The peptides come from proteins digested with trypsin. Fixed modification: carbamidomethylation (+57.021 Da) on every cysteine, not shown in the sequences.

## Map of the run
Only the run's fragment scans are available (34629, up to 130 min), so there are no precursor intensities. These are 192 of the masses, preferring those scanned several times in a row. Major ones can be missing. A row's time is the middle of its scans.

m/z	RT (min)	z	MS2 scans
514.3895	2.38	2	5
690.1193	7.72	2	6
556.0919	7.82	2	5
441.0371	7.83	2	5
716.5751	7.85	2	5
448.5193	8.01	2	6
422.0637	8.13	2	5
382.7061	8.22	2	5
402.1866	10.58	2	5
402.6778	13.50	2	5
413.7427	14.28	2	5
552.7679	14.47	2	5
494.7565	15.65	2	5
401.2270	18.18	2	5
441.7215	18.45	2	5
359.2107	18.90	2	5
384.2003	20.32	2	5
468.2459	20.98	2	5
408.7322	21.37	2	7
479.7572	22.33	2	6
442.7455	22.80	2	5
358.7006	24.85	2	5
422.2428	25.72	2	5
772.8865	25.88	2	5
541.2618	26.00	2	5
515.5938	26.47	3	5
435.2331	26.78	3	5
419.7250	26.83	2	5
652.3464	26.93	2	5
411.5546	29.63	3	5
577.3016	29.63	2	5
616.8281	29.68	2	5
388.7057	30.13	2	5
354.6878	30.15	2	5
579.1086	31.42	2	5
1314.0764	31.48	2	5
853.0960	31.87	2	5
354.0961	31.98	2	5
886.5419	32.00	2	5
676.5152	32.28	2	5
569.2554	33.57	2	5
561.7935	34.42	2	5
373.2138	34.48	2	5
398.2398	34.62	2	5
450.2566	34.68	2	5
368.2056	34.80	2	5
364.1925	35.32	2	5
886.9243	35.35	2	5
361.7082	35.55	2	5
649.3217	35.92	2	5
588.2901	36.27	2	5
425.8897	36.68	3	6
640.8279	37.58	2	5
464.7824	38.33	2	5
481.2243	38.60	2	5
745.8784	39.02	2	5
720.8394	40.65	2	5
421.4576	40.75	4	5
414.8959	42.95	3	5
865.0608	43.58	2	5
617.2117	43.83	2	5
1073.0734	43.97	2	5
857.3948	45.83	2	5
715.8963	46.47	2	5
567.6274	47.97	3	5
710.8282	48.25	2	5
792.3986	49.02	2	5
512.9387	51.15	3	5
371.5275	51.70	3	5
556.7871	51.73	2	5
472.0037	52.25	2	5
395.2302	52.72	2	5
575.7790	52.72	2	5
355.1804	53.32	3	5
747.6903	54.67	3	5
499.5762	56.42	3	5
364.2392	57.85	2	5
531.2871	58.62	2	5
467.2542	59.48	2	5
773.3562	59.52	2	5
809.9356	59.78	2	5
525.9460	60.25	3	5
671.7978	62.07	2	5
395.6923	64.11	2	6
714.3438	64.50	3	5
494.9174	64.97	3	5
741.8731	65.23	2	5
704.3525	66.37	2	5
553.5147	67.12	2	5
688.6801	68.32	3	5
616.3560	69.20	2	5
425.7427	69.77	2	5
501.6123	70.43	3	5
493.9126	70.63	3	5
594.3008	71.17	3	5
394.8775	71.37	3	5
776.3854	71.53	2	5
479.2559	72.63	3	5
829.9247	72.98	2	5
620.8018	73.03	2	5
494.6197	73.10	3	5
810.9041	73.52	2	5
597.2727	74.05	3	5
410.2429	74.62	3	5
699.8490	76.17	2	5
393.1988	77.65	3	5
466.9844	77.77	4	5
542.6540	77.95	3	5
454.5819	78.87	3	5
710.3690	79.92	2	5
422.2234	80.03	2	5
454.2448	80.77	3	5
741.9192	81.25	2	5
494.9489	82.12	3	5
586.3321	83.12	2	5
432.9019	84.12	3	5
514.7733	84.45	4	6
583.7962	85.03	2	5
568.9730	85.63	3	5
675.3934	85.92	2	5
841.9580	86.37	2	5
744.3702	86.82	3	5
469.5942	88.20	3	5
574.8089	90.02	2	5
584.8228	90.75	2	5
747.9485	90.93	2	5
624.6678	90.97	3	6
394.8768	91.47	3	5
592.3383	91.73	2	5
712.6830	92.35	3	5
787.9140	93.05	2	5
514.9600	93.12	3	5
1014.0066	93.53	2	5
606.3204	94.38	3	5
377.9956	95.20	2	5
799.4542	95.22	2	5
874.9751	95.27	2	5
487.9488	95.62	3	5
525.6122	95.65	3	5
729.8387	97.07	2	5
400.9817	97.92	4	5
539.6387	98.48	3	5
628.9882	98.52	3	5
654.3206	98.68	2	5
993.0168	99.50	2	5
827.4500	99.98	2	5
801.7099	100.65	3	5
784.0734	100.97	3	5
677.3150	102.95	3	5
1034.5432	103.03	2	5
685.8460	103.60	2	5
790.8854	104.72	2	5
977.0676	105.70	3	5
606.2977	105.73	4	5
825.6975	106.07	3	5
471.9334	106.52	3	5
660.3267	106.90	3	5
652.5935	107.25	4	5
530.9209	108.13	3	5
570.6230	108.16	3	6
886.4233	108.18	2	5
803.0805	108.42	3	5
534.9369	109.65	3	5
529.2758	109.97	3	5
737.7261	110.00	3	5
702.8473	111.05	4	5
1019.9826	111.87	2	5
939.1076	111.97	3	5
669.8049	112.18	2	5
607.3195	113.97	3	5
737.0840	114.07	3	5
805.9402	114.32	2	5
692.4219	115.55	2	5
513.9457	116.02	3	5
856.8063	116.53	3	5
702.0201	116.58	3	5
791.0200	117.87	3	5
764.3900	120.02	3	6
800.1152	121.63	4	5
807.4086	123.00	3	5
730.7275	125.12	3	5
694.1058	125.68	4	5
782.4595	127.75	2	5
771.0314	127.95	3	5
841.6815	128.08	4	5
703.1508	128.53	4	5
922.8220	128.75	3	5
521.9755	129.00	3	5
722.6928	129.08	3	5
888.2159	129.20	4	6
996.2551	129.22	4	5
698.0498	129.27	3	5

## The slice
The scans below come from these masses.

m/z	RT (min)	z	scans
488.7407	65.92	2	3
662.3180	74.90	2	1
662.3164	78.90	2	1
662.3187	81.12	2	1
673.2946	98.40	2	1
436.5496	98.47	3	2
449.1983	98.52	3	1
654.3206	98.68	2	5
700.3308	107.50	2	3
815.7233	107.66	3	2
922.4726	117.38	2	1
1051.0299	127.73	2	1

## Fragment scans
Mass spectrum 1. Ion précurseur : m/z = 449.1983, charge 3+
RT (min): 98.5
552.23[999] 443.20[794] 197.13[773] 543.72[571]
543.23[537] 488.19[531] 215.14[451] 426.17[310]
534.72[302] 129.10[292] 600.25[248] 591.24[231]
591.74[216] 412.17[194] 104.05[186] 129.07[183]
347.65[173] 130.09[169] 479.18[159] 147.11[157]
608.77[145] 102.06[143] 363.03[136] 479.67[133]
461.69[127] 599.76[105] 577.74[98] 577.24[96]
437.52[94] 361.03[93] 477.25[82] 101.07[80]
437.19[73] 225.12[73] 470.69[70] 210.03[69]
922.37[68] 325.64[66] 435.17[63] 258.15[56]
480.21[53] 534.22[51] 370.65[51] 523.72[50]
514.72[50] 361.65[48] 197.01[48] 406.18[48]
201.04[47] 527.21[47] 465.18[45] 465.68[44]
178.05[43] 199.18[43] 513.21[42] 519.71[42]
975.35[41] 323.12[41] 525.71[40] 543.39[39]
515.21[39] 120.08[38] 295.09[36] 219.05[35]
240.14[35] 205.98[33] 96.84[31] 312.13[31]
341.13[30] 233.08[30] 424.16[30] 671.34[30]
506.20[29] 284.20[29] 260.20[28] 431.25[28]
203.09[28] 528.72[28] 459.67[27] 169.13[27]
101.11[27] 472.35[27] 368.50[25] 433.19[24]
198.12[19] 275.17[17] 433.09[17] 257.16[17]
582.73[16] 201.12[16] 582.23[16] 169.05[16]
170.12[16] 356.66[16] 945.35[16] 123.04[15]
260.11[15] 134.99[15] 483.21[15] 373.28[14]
Call: EIGSMIAEAMQK with a calcium ion in place of two protons (+37.947 Da) (unlocalised)
Estimated probability: 90%
Peak annotations:
101.07 imm. Q
101.11 imm. K
102.06 a1
104.05 imm. M
129.10 y1-H2O
130.09 y1-NH3
147.11 y1
203.09 int. AM
215.14 a2
225.12 b2-H2O
257.16 y2-H2O
258.15 y2-NH3
260.11 int. MQ
275.17 y2
406.18 y11^3
443.20 precursor-H2O^3
477.25 y4
514.72 y9-H2O^2
515.21 y9-NH3^2
523.72 y9^2
543.23 y10-H2O^2
543.72 y10-NH3^2
552.23 y10^2
608.77 y11^2
922.37 b9-H2O

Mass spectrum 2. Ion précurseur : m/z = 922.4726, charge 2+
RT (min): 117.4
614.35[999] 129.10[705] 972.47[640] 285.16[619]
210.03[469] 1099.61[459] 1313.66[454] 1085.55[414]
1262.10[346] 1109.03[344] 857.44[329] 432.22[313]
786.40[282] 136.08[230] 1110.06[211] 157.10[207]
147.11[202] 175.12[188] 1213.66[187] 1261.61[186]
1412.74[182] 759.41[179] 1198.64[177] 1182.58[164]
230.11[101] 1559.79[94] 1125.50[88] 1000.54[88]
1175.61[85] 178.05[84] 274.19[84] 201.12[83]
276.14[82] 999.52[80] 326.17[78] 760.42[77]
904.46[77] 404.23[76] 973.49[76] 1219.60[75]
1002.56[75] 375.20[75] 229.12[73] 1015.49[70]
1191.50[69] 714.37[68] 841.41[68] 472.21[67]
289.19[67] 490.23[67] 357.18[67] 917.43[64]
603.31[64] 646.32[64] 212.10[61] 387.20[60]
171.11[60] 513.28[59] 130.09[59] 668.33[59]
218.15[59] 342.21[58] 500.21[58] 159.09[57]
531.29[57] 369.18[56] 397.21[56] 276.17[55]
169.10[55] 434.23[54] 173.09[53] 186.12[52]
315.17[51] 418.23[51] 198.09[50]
Call: GVQFVDLIDAGDPVEAAK
Estimated probability: 99%
Peak annotations:
129.10 a2
130.09 y1-NH3
147.11 y1
157.10 b2
201.12 y2-NH3
218.15 y2
229.12 int. DL
276.14 int. QF
285.16 b3
289.19 y3
326.17 int. PVE
342.21 int. DLI
357.18 int. IDAG
369.18 int. GDPV
375.20 int. VQF
397.21 int. PVEA
404.23 a4
418.23 y4
432.22 b4
490.23 int. QFVD
513.28 b5-H2O
531.29 b5
614.35 y6
646.32 b6
759.41 b7
786.40 y8
857.44 y9
972.47 y10
1085.55 y11
1198.64 y12
1313.66 y13
1412.74 y14
1559.79 y15

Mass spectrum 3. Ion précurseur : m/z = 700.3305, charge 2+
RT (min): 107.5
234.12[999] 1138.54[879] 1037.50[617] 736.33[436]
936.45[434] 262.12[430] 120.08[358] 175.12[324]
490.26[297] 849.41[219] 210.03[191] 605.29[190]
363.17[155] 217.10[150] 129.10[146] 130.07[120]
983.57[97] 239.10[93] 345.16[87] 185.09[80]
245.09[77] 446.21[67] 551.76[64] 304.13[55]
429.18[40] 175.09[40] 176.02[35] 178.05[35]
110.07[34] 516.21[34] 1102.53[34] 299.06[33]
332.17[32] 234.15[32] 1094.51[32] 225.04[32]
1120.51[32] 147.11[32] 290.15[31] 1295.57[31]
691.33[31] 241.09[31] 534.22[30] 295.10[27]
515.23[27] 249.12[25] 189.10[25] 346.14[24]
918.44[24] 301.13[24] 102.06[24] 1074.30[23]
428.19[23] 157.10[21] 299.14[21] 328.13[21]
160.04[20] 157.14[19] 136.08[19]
Call: NFTTSLMDSIDR
Estimated probability: 99%
Peak annotations:
120.08 imm. F
175.12 y1
234.12 a2
245.09 b2-NH3
249.12 int. FT
262.12 b2
290.15 y2
332.17 int. SLM
345.16 b3-H2O
346.14 b3-NH3
363.17 b3
446.21 b4-H2O
490.26 y4
534.22 b5-NH3
605.29 y5
691.33 precursor-H2O^2
736.33 y6
849.41 y7
918.44 y8-H2O
936.45 y8
1037.50 y9
1138.54 y10

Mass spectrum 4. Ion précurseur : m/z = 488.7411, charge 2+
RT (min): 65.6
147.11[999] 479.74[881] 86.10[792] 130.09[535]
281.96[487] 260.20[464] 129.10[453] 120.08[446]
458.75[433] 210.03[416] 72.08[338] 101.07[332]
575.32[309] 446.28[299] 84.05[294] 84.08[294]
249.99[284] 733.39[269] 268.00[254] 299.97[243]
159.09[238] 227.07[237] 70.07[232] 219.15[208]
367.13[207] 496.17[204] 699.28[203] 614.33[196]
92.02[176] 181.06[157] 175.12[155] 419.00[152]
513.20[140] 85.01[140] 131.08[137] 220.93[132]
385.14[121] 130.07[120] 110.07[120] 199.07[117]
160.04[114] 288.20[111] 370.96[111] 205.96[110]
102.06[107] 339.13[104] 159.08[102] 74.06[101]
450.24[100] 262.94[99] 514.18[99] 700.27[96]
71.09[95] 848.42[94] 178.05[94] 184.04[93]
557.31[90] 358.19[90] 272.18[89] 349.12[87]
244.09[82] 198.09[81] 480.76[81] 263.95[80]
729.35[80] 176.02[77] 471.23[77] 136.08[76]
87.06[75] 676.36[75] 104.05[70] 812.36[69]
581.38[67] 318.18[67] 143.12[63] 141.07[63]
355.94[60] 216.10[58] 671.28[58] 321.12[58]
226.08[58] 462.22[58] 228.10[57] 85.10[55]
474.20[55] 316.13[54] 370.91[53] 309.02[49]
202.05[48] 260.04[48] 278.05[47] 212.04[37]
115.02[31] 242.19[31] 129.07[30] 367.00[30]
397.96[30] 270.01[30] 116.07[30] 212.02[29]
Call: QDGTEWLK
Estimated probability: 99%
Peak annotations:
74.06 imm. T
84.05 imm. E-H2O
84.08 imm. K-NH3
86.10 imm. L/I
101.07 a1
102.06 imm. E
129.10 y1-H2O
130.09 y1-NH3
147.11 y1
159.09 imm. W
216.10 a2
226.08 b2-H2O
227.07 b2-NH3
242.19 y2-H2O
244.09 b2
260.20 y2
358.19 y6-H2O^2
385.14 b4-NH3
446.28 y3
474.20 int. GTEW
479.74 precursor-H2O^2
513.20 b5-H2O
514.18 b5-NH3
557.31 y4-H2O
575.32 y4
676.36 y5
699.28 b6-H2O
733.39 y6
812.36 b7-H2O
848.42 y7

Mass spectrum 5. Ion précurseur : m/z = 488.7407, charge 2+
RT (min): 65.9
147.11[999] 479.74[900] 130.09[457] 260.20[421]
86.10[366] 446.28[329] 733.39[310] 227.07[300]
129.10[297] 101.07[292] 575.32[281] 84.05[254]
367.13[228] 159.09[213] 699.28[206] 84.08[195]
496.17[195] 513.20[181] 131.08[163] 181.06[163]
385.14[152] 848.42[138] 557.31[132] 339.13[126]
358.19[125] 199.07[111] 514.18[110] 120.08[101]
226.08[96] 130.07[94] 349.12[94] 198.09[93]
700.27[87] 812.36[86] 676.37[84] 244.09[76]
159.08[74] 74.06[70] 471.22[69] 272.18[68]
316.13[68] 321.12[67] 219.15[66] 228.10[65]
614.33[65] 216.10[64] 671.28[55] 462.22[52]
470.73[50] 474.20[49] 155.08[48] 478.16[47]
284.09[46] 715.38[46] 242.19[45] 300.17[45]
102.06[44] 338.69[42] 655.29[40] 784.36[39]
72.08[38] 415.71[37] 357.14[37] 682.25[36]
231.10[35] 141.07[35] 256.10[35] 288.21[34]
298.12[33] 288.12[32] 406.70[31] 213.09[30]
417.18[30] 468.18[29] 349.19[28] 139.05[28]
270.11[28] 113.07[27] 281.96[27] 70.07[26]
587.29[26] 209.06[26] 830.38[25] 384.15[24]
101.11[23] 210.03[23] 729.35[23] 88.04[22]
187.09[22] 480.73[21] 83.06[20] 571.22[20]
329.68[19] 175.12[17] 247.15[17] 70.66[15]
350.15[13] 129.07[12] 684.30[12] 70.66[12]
Same precursor as scan 4 and at about the same time. The peaks in common include that scan's b2, y1, y2, y3, y4, y5, y6 and y7.
Call: QDGTEWLK
Estimated probability: 99%
Peak annotations:
74.06 imm. T
84.05 imm. E-H2O
84.08 imm. K-NH3
86.10 imm. L/I
88.04 imm. D
101.07 a1
101.11 imm. K
102.06 imm. E
129.10 y1-H2O
130.09 y1-NH3
131.08 int. GT-CO
141.07 int. GT-H2O
147.11 y1
159.08 int. GT
159.09 imm. W
213.09 int. TE-H2O
216.10 a2
226.08 b2-H2O
227.07 b2-NH3
231.10 int. TE
242.19 y2-H2O
244.09 b2
260.20 y2
270.11 int. GTE-H2O
272.18 int. WL-CO
284.09 b3-NH3
288.12 int. GTE
298.12 int. EW-H2O
300.17 int. WL
316.13 int. EW
329.68 y5-H2O^2
338.69 y5^2
358.19 y6-H2O^2
384.15 b4-H2O
385.14 b4-NH3
415.71 y7-H2O^2
417.18 int. TEW
446.28 y3
474.20 int. GTEW
479.74 precursor-H2O^2
513.20 b5-H2O
514.18 b5-NH3
557.31 y4-H2O
575.32 y4
676.37 y5
699.28 b6-H2O
700.27 b6-NH3
715.38 y6-H2O
733.39 y6
812.36 b7-H2O
848.42 y7

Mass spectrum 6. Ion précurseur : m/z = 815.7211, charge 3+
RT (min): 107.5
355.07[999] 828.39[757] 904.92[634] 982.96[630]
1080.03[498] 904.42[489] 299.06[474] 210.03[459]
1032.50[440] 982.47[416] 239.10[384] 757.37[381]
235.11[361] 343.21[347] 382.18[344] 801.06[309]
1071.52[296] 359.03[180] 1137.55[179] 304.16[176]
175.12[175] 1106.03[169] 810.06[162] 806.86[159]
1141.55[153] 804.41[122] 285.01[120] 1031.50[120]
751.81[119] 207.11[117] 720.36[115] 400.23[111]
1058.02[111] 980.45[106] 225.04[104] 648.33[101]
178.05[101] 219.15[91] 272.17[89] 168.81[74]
Call: unidentified

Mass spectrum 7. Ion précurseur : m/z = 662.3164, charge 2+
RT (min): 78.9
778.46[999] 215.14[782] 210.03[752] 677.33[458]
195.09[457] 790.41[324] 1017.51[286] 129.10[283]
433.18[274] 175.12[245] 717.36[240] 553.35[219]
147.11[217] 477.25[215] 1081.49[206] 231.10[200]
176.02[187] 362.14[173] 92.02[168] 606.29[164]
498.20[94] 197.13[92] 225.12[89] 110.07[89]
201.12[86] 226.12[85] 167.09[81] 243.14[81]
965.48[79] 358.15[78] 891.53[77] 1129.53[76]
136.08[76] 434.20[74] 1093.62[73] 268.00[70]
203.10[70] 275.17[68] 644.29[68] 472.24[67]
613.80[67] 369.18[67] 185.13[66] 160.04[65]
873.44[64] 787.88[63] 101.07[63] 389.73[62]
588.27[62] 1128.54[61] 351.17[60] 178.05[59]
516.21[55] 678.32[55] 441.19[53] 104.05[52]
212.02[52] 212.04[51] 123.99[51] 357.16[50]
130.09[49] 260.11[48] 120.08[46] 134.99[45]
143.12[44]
Compared with scan 1, this peptide measures about 21.95 Da lighter. The peaks in common include scan 1's y1, y2 and y4.
Call: EIGSM[Oxidation]IAEAMQK
Estimated probability: 99%
Peak annotations:
101.07 imm. Q
104.05 imm. M
129.10 y1-H2O
130.09 y1-NH3
147.11 y1
215.14 a2
225.12 b2-H2O
243.14 b2
275.17 y2
369.18 b4-H2O
477.25 y4
516.21 b5-H2O
606.29 y5
677.33 y6
790.41 y7
1017.51 y10-CH4SO
1081.49 y10
Looks chimeric with: TEMALPQPAPLR (2+), giving y1 175.12, b2 231.10, b3 362.14, b4 433.18, y5 553.35, y7 778.46, y10 1093.62

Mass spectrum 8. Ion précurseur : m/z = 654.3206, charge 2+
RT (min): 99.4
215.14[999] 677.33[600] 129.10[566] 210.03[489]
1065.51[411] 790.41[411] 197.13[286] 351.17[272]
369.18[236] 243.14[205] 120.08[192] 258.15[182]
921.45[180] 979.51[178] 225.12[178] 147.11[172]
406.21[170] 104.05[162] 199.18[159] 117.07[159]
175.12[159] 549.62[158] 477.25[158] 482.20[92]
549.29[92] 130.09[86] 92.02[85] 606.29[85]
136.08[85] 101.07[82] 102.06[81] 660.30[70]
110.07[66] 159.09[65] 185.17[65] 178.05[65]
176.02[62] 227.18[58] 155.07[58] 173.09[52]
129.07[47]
Compared with scan 7, the neutral mass is about 15.99 Da lighter. The peaks in common include that scan's b2, y1, y4, y5, y6 and y7. Shifted by that mass: scan 7's y10 to 1065.51.
Call: EIGSMIAEAMQK
Estimated probability: 99%
Peak annotations:
101.07 imm. Q
102.06 a1
104.05 imm. M
129.10 y1-H2O
130.09 y1-NH3
147.11 y1
215.14 a2
225.12 b2-H2O
243.14 b2
258.15 y2-NH3
369.18 b4-H2O
406.21 y3
477.25 y4
606.29 y5
660.30 y6-NH3
677.33 y6
790.41 y7
921.45 y8
1065.51 y10

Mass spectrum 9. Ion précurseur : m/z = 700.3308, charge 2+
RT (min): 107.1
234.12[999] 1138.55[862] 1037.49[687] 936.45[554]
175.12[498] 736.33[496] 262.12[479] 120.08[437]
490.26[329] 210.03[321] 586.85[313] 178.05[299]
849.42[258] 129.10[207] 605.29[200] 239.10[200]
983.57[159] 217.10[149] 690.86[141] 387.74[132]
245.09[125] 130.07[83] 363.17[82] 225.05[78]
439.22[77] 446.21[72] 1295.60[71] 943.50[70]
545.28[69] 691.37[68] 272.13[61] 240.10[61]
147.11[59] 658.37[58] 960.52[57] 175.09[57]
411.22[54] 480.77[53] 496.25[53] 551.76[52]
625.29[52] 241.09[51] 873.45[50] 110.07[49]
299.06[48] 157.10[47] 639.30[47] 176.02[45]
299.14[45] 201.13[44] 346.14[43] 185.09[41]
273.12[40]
Same precursor as scan 3 and at about the same time. Recurring here: scan 3's y1, y4, y5, y6, y7, y8, y9 and y10.
Call: NFTTSLMDSIDR
Estimated probability: 99%
Peak annotations:
120.08 imm. F
175.12 y1
201.13 int. SL
234.12 a2
245.09 b2-NH3
262.12 b2
273.12 y2-NH3
346.14 b3-NH3
363.17 b3
446.21 b4-H2O
490.26 y4
605.29 y5
736.33 y6
849.42 y7
936.45 y8
1037.49 y9
1138.55 y10

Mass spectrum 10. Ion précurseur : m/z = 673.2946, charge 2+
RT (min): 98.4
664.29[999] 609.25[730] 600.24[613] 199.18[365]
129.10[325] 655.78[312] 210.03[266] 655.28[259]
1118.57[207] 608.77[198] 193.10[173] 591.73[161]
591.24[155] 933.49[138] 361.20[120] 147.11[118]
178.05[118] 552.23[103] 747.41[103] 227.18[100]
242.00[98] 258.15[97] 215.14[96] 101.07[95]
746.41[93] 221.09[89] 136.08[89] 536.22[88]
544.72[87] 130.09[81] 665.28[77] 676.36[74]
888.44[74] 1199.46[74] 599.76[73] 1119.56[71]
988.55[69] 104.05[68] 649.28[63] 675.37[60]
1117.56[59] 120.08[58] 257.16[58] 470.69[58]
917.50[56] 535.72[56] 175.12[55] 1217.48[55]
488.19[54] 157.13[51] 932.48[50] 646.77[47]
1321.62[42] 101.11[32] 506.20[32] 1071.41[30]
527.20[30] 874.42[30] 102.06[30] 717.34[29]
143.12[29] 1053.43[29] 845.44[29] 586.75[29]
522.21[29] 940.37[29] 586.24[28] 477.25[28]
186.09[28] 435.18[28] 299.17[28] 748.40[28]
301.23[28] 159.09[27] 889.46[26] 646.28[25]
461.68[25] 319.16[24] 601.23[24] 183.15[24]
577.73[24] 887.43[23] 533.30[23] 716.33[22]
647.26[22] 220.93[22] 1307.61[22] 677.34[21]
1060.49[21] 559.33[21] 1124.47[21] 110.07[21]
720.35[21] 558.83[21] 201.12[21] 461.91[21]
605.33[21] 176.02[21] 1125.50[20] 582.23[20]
Call: no peptide assigned

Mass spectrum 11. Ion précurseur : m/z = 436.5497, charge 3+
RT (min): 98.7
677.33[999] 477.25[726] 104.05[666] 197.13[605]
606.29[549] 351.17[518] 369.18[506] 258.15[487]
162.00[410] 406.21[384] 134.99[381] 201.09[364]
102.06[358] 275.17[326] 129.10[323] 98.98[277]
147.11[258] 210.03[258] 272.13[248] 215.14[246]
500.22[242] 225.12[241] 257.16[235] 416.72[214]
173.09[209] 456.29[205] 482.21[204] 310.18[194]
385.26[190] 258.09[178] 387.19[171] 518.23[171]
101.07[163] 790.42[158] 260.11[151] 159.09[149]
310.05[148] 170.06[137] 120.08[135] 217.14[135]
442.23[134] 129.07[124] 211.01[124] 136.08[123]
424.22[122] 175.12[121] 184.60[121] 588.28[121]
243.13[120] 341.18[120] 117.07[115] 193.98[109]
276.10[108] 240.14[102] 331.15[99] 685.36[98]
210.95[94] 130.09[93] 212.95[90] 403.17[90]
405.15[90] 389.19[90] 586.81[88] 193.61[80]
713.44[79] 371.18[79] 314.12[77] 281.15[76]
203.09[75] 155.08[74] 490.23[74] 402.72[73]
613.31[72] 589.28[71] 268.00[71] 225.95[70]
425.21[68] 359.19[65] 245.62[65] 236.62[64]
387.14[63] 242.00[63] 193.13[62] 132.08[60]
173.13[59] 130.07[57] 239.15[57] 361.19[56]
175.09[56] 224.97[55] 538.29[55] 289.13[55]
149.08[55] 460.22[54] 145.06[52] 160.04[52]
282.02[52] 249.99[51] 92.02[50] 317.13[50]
The same neutral mass as scan 8, at another charge. Shared peaks include scan 8's b2, y1, y3, y4, y5, y6 and y7.
Call: EIGSMIAEAMQK
Estimated probability: 99%
Peak annotations:
101.07 imm. Q
102.06 a1
104.05 imm. M
117.07 int. GS-CO
129.10 y1-H2O
130.09 y1-NH3
145.06 int. GS
147.11 y1
173.09 int. AE-CO
175.09 int. AM-CO
201.09 int. AE
203.09 int. AM
215.14 a2
225.12 b2-H2O
243.13 b2
257.16 y2-H2O
258.09 int. GSM-H2O
258.15 y2-NH3
260.11 int. MQ
272.13 int. AEA
275.17 y2
276.10 int. GSM
331.15 int. AMQ
369.18 b4-H2O
387.19 b4
389.19 y3-NH3
403.17 int. AEAM
406.21 y3
460.22 y4-NH3
477.25 y4
500.22 b5-H2O
518.23 b5
588.28 y5-H2O
606.29 y5
613.31 b6-H2O
677.33 y6
790.42 y7

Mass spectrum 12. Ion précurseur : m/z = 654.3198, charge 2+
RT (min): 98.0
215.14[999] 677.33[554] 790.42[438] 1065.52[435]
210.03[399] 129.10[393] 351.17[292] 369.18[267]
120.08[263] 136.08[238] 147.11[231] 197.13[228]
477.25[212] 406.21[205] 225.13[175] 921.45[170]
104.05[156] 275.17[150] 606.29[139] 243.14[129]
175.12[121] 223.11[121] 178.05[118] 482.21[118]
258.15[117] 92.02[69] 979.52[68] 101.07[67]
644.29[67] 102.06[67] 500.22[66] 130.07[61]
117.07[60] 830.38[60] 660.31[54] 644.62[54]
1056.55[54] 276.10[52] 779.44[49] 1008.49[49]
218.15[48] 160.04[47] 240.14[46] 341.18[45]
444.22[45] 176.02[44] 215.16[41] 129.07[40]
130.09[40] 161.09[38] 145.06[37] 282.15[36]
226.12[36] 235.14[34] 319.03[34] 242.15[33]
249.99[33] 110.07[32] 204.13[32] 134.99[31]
The same precursor as scan 8. Recurring here: that scan's y1, y3, y4, y5, y6, y7, y8 and y10.
Call: EIGSMIAEAMQK
Estimated probability: 99%
Peak annotations:
101.07 imm. Q
102.06 a1
104.05 imm. M
117.07 int. GS-CO
129.10 y1-H2O
130.09 y1-NH3
145.06 int. GS
147.11 y1
215.14 a2
225.13 b2-H2O
243.14 b2
258.15 y2-NH3
275.17 y2
276.10 int. GSM
282.15 b3-H2O
369.18 b4-H2O
406.21 y3
477.25 y4
500.22 b5-H2O
606.29 y5
660.31 y6-NH3
677.33 y6
790.42 y7
921.45 y8
1008.49 y9
1065.52 y10

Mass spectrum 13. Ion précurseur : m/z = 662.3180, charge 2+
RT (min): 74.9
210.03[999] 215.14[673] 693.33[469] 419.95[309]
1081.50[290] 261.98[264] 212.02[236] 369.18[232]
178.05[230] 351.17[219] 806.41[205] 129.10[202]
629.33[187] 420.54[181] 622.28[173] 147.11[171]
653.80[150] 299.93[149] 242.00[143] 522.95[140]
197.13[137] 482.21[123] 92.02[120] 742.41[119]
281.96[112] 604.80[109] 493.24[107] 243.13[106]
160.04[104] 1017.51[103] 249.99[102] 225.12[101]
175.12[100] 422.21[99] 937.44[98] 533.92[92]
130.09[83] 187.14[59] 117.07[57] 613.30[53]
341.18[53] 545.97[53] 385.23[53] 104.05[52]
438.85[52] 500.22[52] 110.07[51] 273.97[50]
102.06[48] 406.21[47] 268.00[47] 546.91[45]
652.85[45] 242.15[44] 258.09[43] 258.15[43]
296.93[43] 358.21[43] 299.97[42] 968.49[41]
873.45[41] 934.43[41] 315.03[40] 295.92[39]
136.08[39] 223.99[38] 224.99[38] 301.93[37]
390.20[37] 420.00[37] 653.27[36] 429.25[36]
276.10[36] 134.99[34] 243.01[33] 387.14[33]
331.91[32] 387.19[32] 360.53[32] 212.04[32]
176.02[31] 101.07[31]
The same precursor as scan 7, but 4 min earlier. A modification may sit on another residue here, which would move the fragments between the two sites. Shared peaks include scan 7's b2, y1 and y10.
Call: EIGSMIAEAM[Oxidation]QK
Estimated probability: 99%
Peak annotations:
101.07 imm. Q
102.06 a1
104.05 imm. M
129.10 y1-H2O
130.09 y1-NH3
147.11 y1
215.14 a2
225.12 b2-H2O
243.13 b2
258.09 int. GSM-H2O
258.15 y2-NH3
276.10 int. GSM
358.21 y3-CH4SO
369.18 b4-H2O
387.19 b4
422.21 y3
429.25 y4-CH4SO
493.24 y4
500.22 b5-H2O
613.30 b6-H2O
622.28 y5
629.33 y6-CH4SO
653.80 precursor-NH3^2
693.33 y6
742.41 y7-CH4SO
806.41 y7
873.45 y8-CH4SO
937.44 y8
1017.51 y10-CH4SO
1081.50 y10

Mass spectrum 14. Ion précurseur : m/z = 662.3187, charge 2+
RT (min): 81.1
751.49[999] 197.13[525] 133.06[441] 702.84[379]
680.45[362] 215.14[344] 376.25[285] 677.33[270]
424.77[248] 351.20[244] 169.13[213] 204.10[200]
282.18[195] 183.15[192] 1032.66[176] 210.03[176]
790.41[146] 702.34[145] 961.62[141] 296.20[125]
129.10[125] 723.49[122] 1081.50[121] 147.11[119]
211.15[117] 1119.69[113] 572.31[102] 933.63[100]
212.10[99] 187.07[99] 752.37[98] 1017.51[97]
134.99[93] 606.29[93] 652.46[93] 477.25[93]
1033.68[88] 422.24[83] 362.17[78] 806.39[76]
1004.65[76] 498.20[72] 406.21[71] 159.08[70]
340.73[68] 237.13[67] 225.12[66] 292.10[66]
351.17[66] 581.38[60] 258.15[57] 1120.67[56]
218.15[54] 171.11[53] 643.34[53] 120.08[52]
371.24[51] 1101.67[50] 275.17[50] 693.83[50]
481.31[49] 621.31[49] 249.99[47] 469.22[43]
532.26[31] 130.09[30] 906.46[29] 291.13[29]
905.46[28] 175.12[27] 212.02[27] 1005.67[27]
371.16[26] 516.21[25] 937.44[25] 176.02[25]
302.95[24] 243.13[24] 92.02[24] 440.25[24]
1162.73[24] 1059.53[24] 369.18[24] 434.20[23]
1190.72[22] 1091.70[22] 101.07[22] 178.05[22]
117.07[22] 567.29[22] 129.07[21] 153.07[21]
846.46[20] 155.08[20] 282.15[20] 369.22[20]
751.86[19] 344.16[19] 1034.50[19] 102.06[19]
Same precursor as scan 13, but 6 min later. A modification may sit on another residue here, which would move the fragments between the two sites. Recurring here: scan 13's b2, y1, y8 and y10.
Call: EIGSM[Oxidation]IAEAMQK
Estimated probability: 99%
Peak annotations:
101.07 imm. Q
102.06 a1
129.10 y1-H2O
130.09 y1-NH3
147.11 y1
215.14 a2
225.12 b2-H2O
243.13 b2
258.15 y2-NH3
275.17 y2
369.18 b4-H2O
406.21 y3
469.22 y8^2
477.25 y4
516.21 b5-H2O
606.29 y5
677.33 y6
790.41 y7
937.44 y8
1017.51 y10-CH4SO
1081.50 y10
Looks chimeric with: RITPLVAPIASAN (2+), giving y1 133.06, y2 204.10, y3 291.13, y4 362.17, b3 371.24, y6 572.31, b5 581.38, y7 643.34, b6 680.45, b7 751.49, b9 961.62, b10 1032.66, b11 1119.69, b12 1190.72

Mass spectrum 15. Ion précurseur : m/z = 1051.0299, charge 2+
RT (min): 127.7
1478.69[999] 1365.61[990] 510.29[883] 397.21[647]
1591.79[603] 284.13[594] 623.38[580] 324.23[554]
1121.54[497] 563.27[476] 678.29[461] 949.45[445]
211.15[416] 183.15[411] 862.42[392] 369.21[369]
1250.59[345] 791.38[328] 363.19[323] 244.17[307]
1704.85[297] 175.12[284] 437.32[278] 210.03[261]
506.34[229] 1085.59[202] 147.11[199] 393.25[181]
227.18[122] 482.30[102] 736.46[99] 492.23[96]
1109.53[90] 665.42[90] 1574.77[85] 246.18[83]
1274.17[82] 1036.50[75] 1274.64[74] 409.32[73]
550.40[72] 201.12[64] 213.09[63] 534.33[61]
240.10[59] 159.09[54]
Call: DAPILLLDEATSALDAESEK
Estimated probability: 99%
Peak annotations:
147.11 y1
183.15 int. PI-CO
211.15 int. PI
227.18 int. IL
284.13 b3
324.23 int. PIL
363.19 y3
369.21 a4
397.21 b4
437.32 int. PILL
482.30 a5
492.23 y4
510.29 b5
550.40 int. PILLL
563.27 y5
623.38 b6
665.42 int. PILLLD
678.29 y6
736.46 b7
791.38 y7
862.42 y8
949.45 y9
1121.54 y11
1250.59 y12
1365.61 y13
1478.69 y14
1574.77 y15-NH3
1591.79 y15
1704.85 y16

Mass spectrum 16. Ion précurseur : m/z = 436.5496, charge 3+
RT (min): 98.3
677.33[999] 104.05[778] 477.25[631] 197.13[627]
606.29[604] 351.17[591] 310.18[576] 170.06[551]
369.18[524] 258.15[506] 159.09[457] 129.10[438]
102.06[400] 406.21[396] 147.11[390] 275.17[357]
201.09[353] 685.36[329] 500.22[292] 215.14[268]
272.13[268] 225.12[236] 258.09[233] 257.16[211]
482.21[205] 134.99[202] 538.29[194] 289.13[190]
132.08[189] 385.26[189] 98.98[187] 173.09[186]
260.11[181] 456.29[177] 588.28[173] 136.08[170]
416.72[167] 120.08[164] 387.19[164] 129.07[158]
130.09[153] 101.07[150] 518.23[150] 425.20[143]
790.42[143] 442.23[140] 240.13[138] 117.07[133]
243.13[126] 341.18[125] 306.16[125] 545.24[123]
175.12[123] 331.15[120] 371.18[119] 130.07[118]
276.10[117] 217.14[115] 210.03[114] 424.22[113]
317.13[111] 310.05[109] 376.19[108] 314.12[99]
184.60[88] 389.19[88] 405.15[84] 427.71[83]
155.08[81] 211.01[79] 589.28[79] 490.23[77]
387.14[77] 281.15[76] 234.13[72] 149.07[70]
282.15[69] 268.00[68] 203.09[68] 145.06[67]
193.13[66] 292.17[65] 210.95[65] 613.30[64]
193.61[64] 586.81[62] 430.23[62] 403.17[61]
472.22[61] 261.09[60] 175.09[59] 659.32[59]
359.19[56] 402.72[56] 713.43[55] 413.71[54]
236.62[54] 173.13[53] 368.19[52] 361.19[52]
The same precursor as scan 11 and at about the same time. The peaks in common include that scan's b5, y1, y2, y3, y4, y5, y6 and y7.
Call: EIGSMIAEAMQK
Estimated probability: 99%
Peak annotations:
101.07 imm. Q
102.06 a1
104.05 imm. M
129.10 y1-H2O
130.09 y1-NH3
147.11 y1
215.14 a2
225.12 b2-H2O
243.13 b2
257.16 y2-H2O
258.09 int. GSM-H2O
258.15 y2-NH3
272.13 int. AEA
275.17 y2
276.10 int. GSM
282.15 b3-H2O
331.15 int. AMQ
369.18 b4-H2O
387.19 b4
389.19 y3-NH3
403.17 int. AEAM
406.21 y3
477.25 y4
490.23 a5
500.22 b5-H2O
518.23 b5
588.28 y5-H2O
606.29 y5
613.30 b6-H2O
659.32 y6-H2O
677.33 y6
790.42 y7

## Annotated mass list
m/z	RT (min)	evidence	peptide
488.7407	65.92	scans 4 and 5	QDGTEWLK
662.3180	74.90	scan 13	EIGSMIAEAM[Oxidation]QK
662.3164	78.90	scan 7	EIGSM[Oxidation]IAEAMQK
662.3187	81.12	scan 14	EIGSM[Oxidation]IAEAMQK
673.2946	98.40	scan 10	unknown
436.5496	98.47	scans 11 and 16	EIGSMIAEAMQK
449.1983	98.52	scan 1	EIGSMIAEAMQK plus a calcium ion in place of two protons (+37.947 Da), site not determined
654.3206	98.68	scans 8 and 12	EIGSMIAEAMQK
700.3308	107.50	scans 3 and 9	NFTTSLMDSIDR
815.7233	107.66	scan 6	unknown
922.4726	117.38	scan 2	GVQFVDLIDAGDPVEAAK
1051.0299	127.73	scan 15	DAPILLLDEATSALDAESEK